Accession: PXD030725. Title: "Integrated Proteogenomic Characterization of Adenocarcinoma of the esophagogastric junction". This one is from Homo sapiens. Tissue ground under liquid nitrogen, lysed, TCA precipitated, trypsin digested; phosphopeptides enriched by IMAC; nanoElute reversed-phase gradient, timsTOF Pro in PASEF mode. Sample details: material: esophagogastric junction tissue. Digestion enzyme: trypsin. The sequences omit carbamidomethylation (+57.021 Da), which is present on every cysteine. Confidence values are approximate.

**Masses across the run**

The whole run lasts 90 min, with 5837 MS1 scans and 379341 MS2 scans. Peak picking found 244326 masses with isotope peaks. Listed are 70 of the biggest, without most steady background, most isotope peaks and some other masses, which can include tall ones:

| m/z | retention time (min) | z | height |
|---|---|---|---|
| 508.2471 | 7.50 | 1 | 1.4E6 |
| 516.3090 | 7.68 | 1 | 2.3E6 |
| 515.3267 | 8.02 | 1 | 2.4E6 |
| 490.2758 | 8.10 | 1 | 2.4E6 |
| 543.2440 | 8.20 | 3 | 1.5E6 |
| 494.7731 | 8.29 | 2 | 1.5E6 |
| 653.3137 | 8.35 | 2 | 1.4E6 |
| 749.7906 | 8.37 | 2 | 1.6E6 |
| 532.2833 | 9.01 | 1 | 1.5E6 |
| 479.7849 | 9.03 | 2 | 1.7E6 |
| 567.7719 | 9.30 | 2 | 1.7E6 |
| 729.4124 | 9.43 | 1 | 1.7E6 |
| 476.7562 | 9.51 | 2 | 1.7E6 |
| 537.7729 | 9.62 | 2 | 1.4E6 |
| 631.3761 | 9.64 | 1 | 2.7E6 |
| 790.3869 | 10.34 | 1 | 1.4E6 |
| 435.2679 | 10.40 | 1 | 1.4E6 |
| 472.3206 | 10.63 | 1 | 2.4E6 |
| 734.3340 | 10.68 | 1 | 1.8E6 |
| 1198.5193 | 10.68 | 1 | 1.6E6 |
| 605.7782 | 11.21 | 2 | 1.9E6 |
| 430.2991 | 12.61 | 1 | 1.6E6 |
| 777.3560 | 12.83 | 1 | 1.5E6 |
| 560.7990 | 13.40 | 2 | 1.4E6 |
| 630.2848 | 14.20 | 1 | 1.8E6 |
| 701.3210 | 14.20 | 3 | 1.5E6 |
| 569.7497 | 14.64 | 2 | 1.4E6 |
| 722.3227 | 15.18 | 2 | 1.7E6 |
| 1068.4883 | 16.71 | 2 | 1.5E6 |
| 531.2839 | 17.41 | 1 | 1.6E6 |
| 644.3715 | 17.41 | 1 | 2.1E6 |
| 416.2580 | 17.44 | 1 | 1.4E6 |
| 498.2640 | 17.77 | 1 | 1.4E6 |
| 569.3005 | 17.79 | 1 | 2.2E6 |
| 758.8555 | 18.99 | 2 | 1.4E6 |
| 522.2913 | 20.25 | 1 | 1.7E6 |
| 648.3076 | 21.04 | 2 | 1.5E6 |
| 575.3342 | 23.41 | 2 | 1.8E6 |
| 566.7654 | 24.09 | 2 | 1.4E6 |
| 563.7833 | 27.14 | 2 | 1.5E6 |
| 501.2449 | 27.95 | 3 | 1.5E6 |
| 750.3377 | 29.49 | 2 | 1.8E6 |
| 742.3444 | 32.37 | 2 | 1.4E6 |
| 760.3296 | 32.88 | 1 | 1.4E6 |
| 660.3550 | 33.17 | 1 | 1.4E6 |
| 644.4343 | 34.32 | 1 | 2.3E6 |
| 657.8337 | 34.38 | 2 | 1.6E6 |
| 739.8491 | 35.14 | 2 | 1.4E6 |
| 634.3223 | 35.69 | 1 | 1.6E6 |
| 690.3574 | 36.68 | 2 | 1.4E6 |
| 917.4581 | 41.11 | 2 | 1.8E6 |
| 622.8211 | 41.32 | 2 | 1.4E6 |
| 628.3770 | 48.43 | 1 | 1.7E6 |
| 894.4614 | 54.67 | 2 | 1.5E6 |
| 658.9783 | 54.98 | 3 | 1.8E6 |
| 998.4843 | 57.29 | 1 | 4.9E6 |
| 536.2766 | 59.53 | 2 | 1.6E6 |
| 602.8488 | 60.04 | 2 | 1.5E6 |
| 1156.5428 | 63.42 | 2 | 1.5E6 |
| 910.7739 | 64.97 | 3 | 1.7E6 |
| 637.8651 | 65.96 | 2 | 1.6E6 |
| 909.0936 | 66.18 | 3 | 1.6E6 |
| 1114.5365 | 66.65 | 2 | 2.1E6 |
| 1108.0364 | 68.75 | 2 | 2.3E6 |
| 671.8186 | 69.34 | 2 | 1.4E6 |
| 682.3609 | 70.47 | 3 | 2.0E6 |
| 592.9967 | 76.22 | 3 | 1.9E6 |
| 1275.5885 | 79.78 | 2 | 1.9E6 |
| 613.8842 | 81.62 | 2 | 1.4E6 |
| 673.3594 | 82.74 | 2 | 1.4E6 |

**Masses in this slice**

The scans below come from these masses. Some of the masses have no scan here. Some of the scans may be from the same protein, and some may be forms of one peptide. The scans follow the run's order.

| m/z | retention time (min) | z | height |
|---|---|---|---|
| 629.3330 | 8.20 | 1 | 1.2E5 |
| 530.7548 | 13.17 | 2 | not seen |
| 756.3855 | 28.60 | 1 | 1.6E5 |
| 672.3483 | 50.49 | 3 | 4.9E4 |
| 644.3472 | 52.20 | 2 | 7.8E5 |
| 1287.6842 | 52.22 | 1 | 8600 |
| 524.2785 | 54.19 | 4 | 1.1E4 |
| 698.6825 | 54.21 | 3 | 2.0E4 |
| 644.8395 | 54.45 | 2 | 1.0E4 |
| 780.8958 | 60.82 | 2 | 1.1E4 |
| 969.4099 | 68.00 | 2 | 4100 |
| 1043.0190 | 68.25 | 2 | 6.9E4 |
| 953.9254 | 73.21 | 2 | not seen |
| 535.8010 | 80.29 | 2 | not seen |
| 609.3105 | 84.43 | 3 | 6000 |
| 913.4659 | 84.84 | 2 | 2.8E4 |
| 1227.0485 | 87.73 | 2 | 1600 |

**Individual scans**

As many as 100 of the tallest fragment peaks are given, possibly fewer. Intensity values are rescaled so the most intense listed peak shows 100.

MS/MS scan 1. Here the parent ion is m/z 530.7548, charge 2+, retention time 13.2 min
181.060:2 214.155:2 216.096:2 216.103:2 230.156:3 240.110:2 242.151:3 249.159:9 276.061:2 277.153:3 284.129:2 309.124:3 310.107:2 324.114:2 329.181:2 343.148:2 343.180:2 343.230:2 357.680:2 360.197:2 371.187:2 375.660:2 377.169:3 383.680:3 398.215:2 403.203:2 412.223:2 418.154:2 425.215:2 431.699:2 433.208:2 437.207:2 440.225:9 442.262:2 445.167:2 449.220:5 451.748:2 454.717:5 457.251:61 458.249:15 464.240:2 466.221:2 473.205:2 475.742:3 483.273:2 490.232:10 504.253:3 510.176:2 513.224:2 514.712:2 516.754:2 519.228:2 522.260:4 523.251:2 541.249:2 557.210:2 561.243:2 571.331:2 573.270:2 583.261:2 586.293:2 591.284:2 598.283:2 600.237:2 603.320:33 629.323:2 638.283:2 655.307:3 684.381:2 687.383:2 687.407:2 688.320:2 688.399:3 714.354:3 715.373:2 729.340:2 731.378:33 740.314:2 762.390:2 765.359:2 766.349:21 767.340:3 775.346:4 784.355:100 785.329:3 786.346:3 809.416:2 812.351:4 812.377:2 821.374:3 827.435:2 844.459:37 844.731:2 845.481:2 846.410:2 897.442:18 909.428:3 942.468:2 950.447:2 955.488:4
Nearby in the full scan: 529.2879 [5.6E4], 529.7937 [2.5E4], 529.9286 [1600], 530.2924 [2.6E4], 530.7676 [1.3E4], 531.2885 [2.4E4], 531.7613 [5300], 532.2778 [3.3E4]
Peaks accounted for:
a(2) 249.16
b(2) 277.15
y(6)-18(2+) 383.68
a(3) 412.22
b(3) 440.23
y(7)(2+) 449.22
y(6)-18 766.35
y(6)-17 767.34
y(6) 784.36
y(7) 897.44
Likeliest peptide: YLYVMSER (0.50)
Probable co-eluting peptide: SQLQISNNR, 2+, precursor 530.28. Ions: b(2) 216.10, b(3) 329.18, y(3) 403.20, y(4) 490.23, y(5) 603.32, y(6) 731.38, y(7) 844.46

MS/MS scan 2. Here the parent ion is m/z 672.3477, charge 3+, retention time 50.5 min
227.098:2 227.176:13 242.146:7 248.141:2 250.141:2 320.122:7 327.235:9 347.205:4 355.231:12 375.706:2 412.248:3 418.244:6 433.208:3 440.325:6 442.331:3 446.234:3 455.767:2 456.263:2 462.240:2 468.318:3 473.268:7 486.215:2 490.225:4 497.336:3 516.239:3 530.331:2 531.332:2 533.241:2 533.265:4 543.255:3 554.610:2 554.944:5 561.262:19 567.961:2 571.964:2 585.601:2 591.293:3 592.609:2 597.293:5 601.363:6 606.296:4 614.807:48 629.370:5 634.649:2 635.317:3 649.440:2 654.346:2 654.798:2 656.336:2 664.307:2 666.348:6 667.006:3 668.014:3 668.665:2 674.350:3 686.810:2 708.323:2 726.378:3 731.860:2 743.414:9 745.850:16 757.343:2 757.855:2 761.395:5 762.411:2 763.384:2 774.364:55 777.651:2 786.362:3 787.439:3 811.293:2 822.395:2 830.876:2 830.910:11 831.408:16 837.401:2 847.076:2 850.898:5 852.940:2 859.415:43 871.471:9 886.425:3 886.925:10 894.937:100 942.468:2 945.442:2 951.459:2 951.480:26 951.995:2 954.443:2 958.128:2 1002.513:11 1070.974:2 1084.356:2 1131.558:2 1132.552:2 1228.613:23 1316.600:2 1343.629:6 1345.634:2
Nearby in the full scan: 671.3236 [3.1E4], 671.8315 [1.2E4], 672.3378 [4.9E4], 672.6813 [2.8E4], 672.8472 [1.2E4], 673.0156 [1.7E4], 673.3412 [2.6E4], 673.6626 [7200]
Peaks accounted for:
b(2) 227.18
internal-GFD 320.12
b(4) 355.23
internal-LGFD 433.21
a(5) 440.33
b(5) 468.32
y(4) 473.27
y(10)-17(2+) 606.30
y(10)(2+) 614.81
y(5) 629.37
parent-18(3+) 666.35
y(6)-17 726.38
y(6) 743.41
y(12)(2+) 745.85
b(14)-17(2+) 763.38
y(13)(2+) 774.36
b(8) 787.44
y(14)-17(2+) 822.40
y(14)(2+) 830.91
y(14)(2+) iso1 831.41
y(15)-17(2+) 850.90
y(15)(2+) 859.42
y(7) 871.47
y(16)-17(2+) 886.43
y(16)(2+) 894.94
y(17)-18(2+) 942.47
y(17)(2+) 951.48
y(8) 1002.51
y(9) 1131.56
y(9) iso1 1132.55
y(10) 1228.61
y(11) 1343.63
Likeliest peptide: ILAGLGFDPEMQNRPTQK (0.99)

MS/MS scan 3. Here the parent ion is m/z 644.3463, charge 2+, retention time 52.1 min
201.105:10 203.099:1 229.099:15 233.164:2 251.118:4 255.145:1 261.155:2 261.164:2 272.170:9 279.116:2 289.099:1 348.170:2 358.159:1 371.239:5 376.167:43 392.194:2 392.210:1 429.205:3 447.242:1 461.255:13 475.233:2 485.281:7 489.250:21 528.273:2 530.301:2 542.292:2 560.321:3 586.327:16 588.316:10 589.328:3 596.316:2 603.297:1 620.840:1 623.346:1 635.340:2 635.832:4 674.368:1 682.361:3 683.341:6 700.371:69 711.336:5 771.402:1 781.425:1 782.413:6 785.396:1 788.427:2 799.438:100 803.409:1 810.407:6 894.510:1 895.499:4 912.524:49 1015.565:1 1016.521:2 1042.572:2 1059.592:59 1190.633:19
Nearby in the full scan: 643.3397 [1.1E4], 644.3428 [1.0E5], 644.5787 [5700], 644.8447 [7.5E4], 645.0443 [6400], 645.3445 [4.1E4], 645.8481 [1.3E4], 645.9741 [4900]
Peaks accounted for:
a(2) 201.11
b(2) 229.10
internal-MF-28 251.12
y(2)-17 255.15
y(2) 272.17
internal-MF 279.12
a(3) 348.17
b(3)-18 358.16
y(3) 371.24
b(3) 376.17
internal-VNTN 429.21
a(4) 461.26
y(4) 485.28
b(4) 489.25
y(9)(2+) 530.30
a(5) 560.32
y(5) 586.33
b(5) 588.32
parent-18(2+) 635.34
parent-17(2+) 635.83
y(6)-18 682.36
y(6)-17 683.34
y(6) 700.37
y(7)-18 781.43
y(7)-17 782.41
b(7)-18 785.40
y(7) 799.44
b(7) 803.41
y(8)-18 894.51
y(8)-17 895.50
y(8) 912.52
b(9) 1016.52
y(9)-17 1042.57
y(9) 1059.59
y(10) 1190.63
Likeliest peptide: PMFIVNTNVPR (0.99)

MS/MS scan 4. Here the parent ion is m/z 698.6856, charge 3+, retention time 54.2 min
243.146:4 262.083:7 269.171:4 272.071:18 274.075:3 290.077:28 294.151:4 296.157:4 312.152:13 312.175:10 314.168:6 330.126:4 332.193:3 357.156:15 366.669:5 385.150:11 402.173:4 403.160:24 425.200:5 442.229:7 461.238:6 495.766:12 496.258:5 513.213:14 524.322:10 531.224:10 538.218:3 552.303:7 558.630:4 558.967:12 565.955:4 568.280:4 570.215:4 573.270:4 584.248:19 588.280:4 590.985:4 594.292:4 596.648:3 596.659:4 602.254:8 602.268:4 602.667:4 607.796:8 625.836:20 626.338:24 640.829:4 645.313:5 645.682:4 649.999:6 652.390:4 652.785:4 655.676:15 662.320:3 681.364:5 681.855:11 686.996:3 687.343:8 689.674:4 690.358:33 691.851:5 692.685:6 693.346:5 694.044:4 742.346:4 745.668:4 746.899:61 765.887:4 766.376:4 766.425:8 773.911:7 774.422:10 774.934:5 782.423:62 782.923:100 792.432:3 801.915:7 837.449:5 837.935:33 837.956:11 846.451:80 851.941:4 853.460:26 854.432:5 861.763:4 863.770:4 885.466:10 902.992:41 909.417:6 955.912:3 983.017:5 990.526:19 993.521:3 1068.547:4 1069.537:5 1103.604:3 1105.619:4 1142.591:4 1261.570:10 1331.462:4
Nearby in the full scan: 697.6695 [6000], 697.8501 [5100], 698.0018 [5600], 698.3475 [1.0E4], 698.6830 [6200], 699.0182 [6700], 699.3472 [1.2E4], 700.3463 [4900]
Peaks accounted for:
a(2) 262.08
b(2)-18 272.07
b(2) 290.08
internal-ALE-18 296.16
y(2) 312.18
internal-ALE 314.17
b(3)-18 385.15
b(3) 403.16
internal-QALE 442.23
internal-ALEF 461.24
y(8)(2+) 495.77
b(4)-18 513.21
y(4) 524.32
b(4) 531.22
y(9)(2+) 552.30
b(5)-18 584.25
b(5) 602.25
y(10)(2+) 625.84
y(10)(2+) iso1 626.34
y(5) 652.39
y(16)(3+) 655.68
y(11)-18(2+) 681.36
y(11)-17(2+) 681.86
y(11)(2+) 690.36
parent-18(3+) 692.69
y(12)(2+) 746.90
y(6) 766.43
y(13)-17(2+) 773.91
y(13)(2+) 782.42
y(13)(2+) iso1 782.92
y(14)-18(2+) 837.45
y(14)-17(2+) 837.94
y(14)(2+) 846.45
y(7) 853.46
y(15)(2+) 902.99
y(16)(2+) 983.02
y(8) 990.53
y(9) 1103.60
Likeliest peptide: ECLQALEFLHSNQVIHR (0.99)

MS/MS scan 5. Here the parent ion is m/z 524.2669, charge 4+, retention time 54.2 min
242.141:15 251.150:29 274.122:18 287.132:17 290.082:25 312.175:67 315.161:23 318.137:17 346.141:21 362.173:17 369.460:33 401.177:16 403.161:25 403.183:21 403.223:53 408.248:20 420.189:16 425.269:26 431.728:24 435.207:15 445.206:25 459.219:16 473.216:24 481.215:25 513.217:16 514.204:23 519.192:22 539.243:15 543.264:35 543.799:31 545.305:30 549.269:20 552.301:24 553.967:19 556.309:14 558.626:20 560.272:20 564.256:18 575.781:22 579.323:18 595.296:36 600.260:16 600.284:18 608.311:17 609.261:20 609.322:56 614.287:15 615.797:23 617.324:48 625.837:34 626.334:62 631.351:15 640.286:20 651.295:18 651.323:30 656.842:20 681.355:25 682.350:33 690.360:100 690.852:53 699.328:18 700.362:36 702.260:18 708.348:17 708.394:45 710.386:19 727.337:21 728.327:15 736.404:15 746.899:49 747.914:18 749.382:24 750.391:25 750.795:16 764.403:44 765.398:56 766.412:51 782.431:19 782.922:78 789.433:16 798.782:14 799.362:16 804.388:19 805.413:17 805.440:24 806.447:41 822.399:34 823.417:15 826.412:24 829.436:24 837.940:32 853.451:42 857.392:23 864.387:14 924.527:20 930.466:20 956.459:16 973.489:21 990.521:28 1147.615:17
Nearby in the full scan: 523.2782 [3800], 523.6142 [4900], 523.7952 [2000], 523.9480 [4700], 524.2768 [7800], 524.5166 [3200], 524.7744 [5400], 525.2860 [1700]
Same neutral mass as scan 4, at another charge and at about the same time. Shared peaks include scan 4's y(6), y(7), y(8), y(9)(2+), y(10)(2+), y(11)(2+), y(12)(2+) and y(13)(2+).
Peaks accounted for:
b(2) 290.08
y(2) 312.18
b(3) 403.16
y(3) 425.27
internal-CLQA 473.22
b(4)-18 513.22
b(4)-17 514.20
y(9)-17(2+) 543.80
y(9)(2+) 552.30
y(10)-17(2+) 617.32
y(10)(2+) 625.84
y(11)-18(2+) 681.36
y(11)(2+) 690.36
y(12)(2+) 746.90
y(6) 766.41
y(13)(2+) 782.43
b(14)-18(2+) 826.41
y(14)-17(2+) 837.94
y(7) 853.45
y(8)-17 973.49
y(8) 990.52
Likeliest peptide: ECLQALEFLHSNQVIHR (0.99)

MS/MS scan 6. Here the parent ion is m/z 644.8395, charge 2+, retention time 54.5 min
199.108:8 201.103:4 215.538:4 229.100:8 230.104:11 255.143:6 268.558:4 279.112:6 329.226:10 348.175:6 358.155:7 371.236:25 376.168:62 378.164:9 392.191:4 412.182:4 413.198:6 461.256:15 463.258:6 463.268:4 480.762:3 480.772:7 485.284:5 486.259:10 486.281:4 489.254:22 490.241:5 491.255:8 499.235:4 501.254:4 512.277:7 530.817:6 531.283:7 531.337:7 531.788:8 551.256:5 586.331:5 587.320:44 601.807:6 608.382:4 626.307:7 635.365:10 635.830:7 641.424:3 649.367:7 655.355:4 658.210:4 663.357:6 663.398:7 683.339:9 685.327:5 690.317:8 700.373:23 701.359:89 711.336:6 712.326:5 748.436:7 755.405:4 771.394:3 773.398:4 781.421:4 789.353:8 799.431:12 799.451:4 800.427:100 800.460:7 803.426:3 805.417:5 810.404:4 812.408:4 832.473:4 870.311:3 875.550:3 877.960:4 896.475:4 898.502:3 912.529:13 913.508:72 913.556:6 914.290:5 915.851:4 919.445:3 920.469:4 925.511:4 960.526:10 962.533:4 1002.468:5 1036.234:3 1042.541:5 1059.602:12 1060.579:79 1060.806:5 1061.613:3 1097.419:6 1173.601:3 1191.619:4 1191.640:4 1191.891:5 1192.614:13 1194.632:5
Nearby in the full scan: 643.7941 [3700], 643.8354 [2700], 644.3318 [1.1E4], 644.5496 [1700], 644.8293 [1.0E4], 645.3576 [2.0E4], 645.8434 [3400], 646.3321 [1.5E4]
Compared with scan 3, this peptide measures about 0.99 Da heavier. Recurring here: scan 3's b(2), b(3), b(4), y(3), y(4) and y(5). Moved by the same mass: that scan's y(6) to 701.36, y(7) to 800.43, y(8) to 913.51, y(9) to 1060.58, y(10) to 1191.62.
Peaks accounted for:
a(2) 201.10
b(2) 229.10
y(2)-17 255.14
a(3) 348.18
b(3)-18 358.16
y(3) 371.24
b(3) 376.17
a(4) 461.26
y(4) 485.28
b(4) 489.25
y(5) 586.33
parent-18(2+) 635.83
y(6)-18 683.34
y(6) 701.36
y(7) 800.43
y(8)-17 896.48
y(8) 913.51
y(9) 1060.58
y(10)-18 1173.60
y(10) 1191.62
Likeliest peptide: PMFIVN[Deamidated]TNVPR (0.60); PMFIVNTN[Deamidated]VPR (0.35)
Same sequence; the site is what is uncertain.

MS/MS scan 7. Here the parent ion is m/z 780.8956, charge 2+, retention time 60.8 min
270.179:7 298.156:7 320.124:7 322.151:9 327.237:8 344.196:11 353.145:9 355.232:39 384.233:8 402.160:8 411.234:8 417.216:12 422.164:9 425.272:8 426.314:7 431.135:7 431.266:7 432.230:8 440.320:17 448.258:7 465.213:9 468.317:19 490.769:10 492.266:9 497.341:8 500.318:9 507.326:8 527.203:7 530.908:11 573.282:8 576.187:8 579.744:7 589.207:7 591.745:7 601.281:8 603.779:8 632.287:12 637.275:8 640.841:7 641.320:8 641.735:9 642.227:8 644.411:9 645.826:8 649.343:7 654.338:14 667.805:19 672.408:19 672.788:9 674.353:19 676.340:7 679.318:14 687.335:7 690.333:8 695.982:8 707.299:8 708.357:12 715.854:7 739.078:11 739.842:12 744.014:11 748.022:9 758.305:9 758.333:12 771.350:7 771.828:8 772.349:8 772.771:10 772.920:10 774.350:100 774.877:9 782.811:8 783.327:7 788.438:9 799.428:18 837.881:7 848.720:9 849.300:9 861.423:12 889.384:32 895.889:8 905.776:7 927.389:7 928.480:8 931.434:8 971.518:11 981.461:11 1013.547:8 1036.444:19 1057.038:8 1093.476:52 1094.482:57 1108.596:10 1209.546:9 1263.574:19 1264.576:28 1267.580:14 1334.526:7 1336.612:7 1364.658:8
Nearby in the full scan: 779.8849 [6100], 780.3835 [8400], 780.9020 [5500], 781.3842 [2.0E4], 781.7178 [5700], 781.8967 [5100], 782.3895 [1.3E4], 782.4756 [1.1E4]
Relative to scan 2, the neutral mass is about 454.24 Da lighter. The peaks in common include scan 2's b(4) and b(5). Shifted by that mass, divided by the ion's charge: scan 2's y(7) to 417.22 (y(3) here), y(10) to 774.35 (y(6) here), y(11) to 889.38 (y(7) here), y(14)(2+) to 603.78 (y(10)(2+) here), y(15)(2+) to 632.29 (y(11)(2+) here).
Peaks accounted for:
internal-GFD 320.12
a(4) 327.24
b(4) 355.23
y(3) 417.22
a(5) 440.32
b(5) 468.32
b(6)-18 507.33
y(10)(2+) 603.78
y(11)(2+) 632.29
a(7) 644.41
y(12)(2+) 667.81
b(7) 672.41
y(13)-17(2+) 715.85
y(6) 774.35
y(7) 889.38
b(10) 1013.55
y(8) 1036.44
y(9) 1093.48
y(9) iso1 1094.48
y(11) 1263.57
y(11) iso1 1264.58
Likeliest peptide: ILAGLGFDPEMQNR (0.99)

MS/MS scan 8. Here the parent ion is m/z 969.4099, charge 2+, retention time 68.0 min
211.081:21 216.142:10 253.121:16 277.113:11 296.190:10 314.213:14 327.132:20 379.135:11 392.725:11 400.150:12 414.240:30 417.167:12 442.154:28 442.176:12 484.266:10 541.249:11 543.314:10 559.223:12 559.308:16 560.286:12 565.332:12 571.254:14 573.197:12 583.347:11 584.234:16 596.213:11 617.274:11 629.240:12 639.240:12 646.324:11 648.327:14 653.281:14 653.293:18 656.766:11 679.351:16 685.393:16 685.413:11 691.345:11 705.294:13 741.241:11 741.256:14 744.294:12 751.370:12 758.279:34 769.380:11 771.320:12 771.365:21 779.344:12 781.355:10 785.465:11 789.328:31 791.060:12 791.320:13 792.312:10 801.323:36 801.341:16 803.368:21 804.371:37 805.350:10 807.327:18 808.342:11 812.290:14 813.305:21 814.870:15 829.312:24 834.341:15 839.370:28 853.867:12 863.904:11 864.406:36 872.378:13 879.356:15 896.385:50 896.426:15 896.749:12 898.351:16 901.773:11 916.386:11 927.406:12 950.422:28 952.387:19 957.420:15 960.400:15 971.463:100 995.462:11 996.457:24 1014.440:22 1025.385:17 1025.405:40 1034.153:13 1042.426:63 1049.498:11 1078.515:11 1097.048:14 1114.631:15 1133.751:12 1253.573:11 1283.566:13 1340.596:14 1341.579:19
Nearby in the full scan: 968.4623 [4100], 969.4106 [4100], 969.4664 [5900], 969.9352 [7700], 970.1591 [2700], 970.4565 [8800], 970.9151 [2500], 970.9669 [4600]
Peaks accounted for:
b(2) 327.13
b(3) 442.15
b(4) 573.20
y(6) 653.29
b(6)-17 741.26
b(6) 758.28
a(7) 801.32
b(7)-17 812.29
b(7) 829.31
y(7) 839.37
y(8)-17 879.36
y(8) 896.39
parent-18(2+) 960.40
y(9) 995.46
b(9)-17 1025.41
b(9) 1042.43
Likeliest peptide: YYDMNAANVGWNNSTFA (0.99)

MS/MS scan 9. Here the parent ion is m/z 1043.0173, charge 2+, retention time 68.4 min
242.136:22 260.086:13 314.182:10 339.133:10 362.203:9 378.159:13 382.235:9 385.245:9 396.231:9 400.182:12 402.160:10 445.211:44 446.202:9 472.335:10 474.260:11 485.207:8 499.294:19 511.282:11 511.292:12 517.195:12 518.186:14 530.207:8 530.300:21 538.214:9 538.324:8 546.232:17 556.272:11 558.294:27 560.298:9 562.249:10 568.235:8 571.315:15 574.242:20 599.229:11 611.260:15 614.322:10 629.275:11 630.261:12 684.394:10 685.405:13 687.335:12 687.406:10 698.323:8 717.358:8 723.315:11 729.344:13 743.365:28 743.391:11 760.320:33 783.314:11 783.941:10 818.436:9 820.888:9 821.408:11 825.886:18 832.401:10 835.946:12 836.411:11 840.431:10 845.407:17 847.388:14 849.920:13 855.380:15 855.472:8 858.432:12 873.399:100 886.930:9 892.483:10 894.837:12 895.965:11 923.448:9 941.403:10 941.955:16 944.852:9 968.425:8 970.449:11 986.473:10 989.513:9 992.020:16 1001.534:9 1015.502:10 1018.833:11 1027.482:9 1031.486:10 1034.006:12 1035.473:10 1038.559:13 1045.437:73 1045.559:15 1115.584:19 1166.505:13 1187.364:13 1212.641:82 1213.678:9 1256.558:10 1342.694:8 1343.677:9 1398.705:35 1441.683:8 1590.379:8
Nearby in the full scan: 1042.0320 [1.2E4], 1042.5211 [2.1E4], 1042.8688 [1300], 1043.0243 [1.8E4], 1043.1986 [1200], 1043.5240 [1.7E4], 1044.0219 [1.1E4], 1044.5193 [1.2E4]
Peaks accounted for:
b(4) 445.21
y(4) 499.29
a(5) 530.30
b(5) 558.29
b(6) 687.34
a(8) 845.41
b(8)-18 855.38
y(7) 855.47
b(8) 873.40
y(16)-18(2+) 941.96
b(9) 970.45
parent-18(2+) 1034.01
y(9) 1115.58
y(10) 1212.64
b(12) 1343.68
y(12) 1398.71
Likeliest peptide: AIEMIEGEPPYLNENPLR (0.90)

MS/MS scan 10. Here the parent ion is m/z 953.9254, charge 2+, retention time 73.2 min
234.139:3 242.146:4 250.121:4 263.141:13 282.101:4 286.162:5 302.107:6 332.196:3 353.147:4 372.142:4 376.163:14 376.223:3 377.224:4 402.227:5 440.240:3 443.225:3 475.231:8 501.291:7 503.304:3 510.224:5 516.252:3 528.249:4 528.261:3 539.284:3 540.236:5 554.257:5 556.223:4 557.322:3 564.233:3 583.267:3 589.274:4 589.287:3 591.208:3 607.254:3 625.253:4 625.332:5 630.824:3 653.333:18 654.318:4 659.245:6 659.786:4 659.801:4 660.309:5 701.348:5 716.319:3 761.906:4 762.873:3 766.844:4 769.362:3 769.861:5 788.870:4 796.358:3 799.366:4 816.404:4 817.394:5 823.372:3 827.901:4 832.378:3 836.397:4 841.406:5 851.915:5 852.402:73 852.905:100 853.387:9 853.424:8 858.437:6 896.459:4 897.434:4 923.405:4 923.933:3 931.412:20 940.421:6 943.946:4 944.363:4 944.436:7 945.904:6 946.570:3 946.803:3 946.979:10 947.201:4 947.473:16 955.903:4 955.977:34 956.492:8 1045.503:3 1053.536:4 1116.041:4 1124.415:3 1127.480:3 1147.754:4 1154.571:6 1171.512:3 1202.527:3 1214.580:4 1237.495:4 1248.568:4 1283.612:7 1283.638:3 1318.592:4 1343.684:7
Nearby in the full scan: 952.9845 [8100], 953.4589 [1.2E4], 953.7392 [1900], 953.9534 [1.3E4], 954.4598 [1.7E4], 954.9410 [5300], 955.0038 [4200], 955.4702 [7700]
Peaks accounted for:
b(2) 263.14
y(3) 376.16
b(3) 376.22
y(4) 475.23
y(5) 589.27
b(5) 653.33
y(6) 660.31
b(6)-17 799.37
b(6) 816.40
b(7) 931.41
y(11)-17 1237.50
b(11) 1318.59
Likeliest peptide: VYINYYDMNAANVGWN (0.90)

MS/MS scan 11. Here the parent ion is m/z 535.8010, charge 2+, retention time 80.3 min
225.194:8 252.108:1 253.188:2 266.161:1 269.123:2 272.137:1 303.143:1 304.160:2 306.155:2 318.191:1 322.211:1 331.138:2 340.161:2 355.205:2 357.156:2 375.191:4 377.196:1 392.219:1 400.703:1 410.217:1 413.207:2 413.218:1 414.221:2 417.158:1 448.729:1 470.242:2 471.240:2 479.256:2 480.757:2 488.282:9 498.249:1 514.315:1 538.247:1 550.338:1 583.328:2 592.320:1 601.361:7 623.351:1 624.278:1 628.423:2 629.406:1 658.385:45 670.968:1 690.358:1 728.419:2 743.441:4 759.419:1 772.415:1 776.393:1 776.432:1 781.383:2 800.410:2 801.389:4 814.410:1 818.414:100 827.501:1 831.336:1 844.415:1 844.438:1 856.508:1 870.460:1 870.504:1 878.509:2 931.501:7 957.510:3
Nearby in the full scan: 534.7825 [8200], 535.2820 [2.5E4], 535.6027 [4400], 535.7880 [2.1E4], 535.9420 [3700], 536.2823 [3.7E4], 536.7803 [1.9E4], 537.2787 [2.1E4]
Peaks accounted for:
a(2) 225.19
b(2) 253.19
y(2) 304.16
y(7)-18(2+) 400.70
b(3) 413.22
b(4) 470.24
y(4) 488.28
b(5) 583.33
y(5) 601.36
y(6) 658.39
y(7)-18 800.41
y(7)-17 801.39
y(7) 818.41
y(8) 931.50
Likeliest peptide: [Delta:H(2)C(2)]-LLCGLLAER (0.85)

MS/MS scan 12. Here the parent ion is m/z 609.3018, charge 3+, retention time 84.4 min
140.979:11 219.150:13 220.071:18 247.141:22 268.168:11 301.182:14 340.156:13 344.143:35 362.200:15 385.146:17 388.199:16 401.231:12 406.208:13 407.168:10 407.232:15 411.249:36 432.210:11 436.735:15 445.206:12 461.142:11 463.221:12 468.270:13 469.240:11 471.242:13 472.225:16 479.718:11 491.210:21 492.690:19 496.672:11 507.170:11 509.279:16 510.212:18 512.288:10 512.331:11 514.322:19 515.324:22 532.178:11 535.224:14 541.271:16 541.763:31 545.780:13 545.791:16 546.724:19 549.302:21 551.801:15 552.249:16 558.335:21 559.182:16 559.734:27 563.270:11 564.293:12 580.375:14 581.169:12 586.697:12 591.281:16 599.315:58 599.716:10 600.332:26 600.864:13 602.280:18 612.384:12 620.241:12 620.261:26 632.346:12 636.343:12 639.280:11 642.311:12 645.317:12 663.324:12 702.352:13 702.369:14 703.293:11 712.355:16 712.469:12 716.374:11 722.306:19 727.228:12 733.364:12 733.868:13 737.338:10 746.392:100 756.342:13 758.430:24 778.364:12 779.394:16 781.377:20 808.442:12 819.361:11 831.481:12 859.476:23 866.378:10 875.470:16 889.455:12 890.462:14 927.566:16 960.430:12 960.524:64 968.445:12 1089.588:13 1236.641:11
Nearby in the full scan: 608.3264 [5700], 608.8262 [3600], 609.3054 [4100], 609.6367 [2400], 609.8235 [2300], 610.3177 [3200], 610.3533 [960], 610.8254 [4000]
Peaks accounted for:
a(2) 219.15
b(2) 247.14
internal-DDL 344.14
y(3) 411.25
internal-DDLF 491.21
y(4) 512.29
y(5) 599.32
b(6) 737.34
y(6) 746.39
y(13)-18(2+) 781.38
y(7) 859.48
b(7) 866.38
y(8) 960.52
y(9) 1089.59
y(10) 1236.64
Likeliest peptide: FVDDLFETLFSTVHR (0.99)

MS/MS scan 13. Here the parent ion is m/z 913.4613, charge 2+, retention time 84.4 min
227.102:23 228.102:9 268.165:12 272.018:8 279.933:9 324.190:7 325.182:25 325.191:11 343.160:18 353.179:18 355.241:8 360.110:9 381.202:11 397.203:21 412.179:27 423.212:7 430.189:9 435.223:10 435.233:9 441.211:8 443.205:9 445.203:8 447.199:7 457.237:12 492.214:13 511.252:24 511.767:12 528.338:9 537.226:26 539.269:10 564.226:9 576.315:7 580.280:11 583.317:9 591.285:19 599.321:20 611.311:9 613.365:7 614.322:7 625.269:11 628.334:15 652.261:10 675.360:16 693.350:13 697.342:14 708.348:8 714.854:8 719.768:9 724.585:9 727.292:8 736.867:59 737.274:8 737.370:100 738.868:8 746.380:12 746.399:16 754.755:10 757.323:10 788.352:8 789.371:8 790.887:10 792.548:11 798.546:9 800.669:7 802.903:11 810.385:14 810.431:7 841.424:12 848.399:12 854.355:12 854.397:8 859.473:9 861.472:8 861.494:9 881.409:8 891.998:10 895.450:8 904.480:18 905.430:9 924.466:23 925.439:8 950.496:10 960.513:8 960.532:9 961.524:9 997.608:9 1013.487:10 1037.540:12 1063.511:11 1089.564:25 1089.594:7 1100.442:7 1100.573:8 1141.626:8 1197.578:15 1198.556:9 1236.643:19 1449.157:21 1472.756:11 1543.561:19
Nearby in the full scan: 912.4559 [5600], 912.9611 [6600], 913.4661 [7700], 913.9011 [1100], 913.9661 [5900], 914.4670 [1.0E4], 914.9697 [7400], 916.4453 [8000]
Same neutral mass as scan 12, at another charge and at about the same time. Shared peaks include that scan's y(5), y(6), y(7), y(8), y(9) and y(10).
Peaks accounted for:
y(5) 599.32
y(11)(2+) 675.36
y(6) 746.40
y(7) 859.47
y(8) 960.53
y(9) 1089.56
y(10) 1236.64
Likeliest peptide: FVDDLFETLFSTVHR (0.90)

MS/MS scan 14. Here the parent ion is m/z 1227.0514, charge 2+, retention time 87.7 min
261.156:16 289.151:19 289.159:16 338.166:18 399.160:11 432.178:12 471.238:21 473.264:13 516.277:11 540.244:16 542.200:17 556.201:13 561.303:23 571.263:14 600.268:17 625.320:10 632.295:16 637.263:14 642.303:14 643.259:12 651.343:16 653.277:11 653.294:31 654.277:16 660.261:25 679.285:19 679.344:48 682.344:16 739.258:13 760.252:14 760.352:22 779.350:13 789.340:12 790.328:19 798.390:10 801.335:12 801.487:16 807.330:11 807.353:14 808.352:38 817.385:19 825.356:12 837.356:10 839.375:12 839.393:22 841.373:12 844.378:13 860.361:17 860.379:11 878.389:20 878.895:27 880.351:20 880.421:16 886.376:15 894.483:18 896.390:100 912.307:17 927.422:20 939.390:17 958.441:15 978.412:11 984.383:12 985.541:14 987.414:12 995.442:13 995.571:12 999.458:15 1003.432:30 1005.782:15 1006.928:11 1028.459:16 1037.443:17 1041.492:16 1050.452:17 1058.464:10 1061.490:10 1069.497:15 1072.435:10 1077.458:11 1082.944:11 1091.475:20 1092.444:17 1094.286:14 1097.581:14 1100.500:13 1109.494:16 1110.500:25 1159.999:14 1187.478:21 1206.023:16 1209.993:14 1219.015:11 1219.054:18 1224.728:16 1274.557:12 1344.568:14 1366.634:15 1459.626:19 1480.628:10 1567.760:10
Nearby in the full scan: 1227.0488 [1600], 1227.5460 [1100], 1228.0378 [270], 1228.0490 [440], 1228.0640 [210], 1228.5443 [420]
Peaks accounted for:
a(2) 261.16
b(2) 289.15
y(3) 338.17
b(4) 516.28
internal-NYYD 556.20
a(5) 651.34
y(6) 653.29
b(5) 679.34
y(7) 839.38
y(8)-18 878.39
y(8) 896.39
y(9)-17 978.41
y(9) 995.44
y(10)-18 1091.48
y(10)-17 1092.44
y(10) 1109.49
b(11) 1344.57
Likeliest peptide: [Delta:H(2)C(2)]-VYINYYDMNAANVGWNNSTFA (0.35)

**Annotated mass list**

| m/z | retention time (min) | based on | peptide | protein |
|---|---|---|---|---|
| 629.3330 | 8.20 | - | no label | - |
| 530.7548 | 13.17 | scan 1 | YLYVMSER (uncertain) | PLXNA2, if the peptide is right |
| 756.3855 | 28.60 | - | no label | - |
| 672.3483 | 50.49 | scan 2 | ILAGLGFDPEMQNRPTQK | ABCF1 |
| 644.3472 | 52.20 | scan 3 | PMFIVNTNVPR | MIF |
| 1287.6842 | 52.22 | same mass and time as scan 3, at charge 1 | PMFIVNTNVPR | MIF |
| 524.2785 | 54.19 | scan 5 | ECLQALEFLHSNQVIHR | PAK1 |
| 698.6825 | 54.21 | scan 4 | ECLQALEFLHSNQVIHR | PAK1 |
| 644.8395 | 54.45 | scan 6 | PMFIVN[Deamidated]TNVPR (site uncertain) | MIF |
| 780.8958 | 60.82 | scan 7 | ILAGLGFDPEMQNR | ABCF1 |
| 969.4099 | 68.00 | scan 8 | YYDMNAANVGWNNSTFA | MIF |
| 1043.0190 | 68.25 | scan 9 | AIEMIEGEPPYLNENPLR | PAK1 |
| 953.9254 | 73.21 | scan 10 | VYINYYDMNAANVGWN | MIF |
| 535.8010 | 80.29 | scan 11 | [Delta:H(2)C(2)]-LLCGLLAER | MIF |
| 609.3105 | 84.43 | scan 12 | FVDDLFETLFSTVHR | PLXNA2 |
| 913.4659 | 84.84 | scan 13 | FVDDLFETLFSTVHR | PLXNA2 |
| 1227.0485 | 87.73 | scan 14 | [Delta:H(2)C(2)]-VYINYYDMNAANVGWNNSTFA (only a guess) | MIF, if the peptide is right |

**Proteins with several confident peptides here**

- Scans 2 and 7: 2 peptides of ATP-binding cassette sub-family F member 1 (ABCF1, Q8NE71). These scans cover residues 434-451 of its 845 residues.
- Scans 3, 6, 8, 10 and 11: 4 peptides of Macrophage migration inhibitory factor (MIF, P14174). These scans cover residues 2-12, 79-87 and 95-115 of its 115 residues. Scan 14 may belong here too.
- Scans 4, 5 and 9: 2 peptides of Serine/threonine-protein kinase PAK 1 (PAK1, Q13153). These scans cover residues 372-388 and 454-471 of its 545 residues.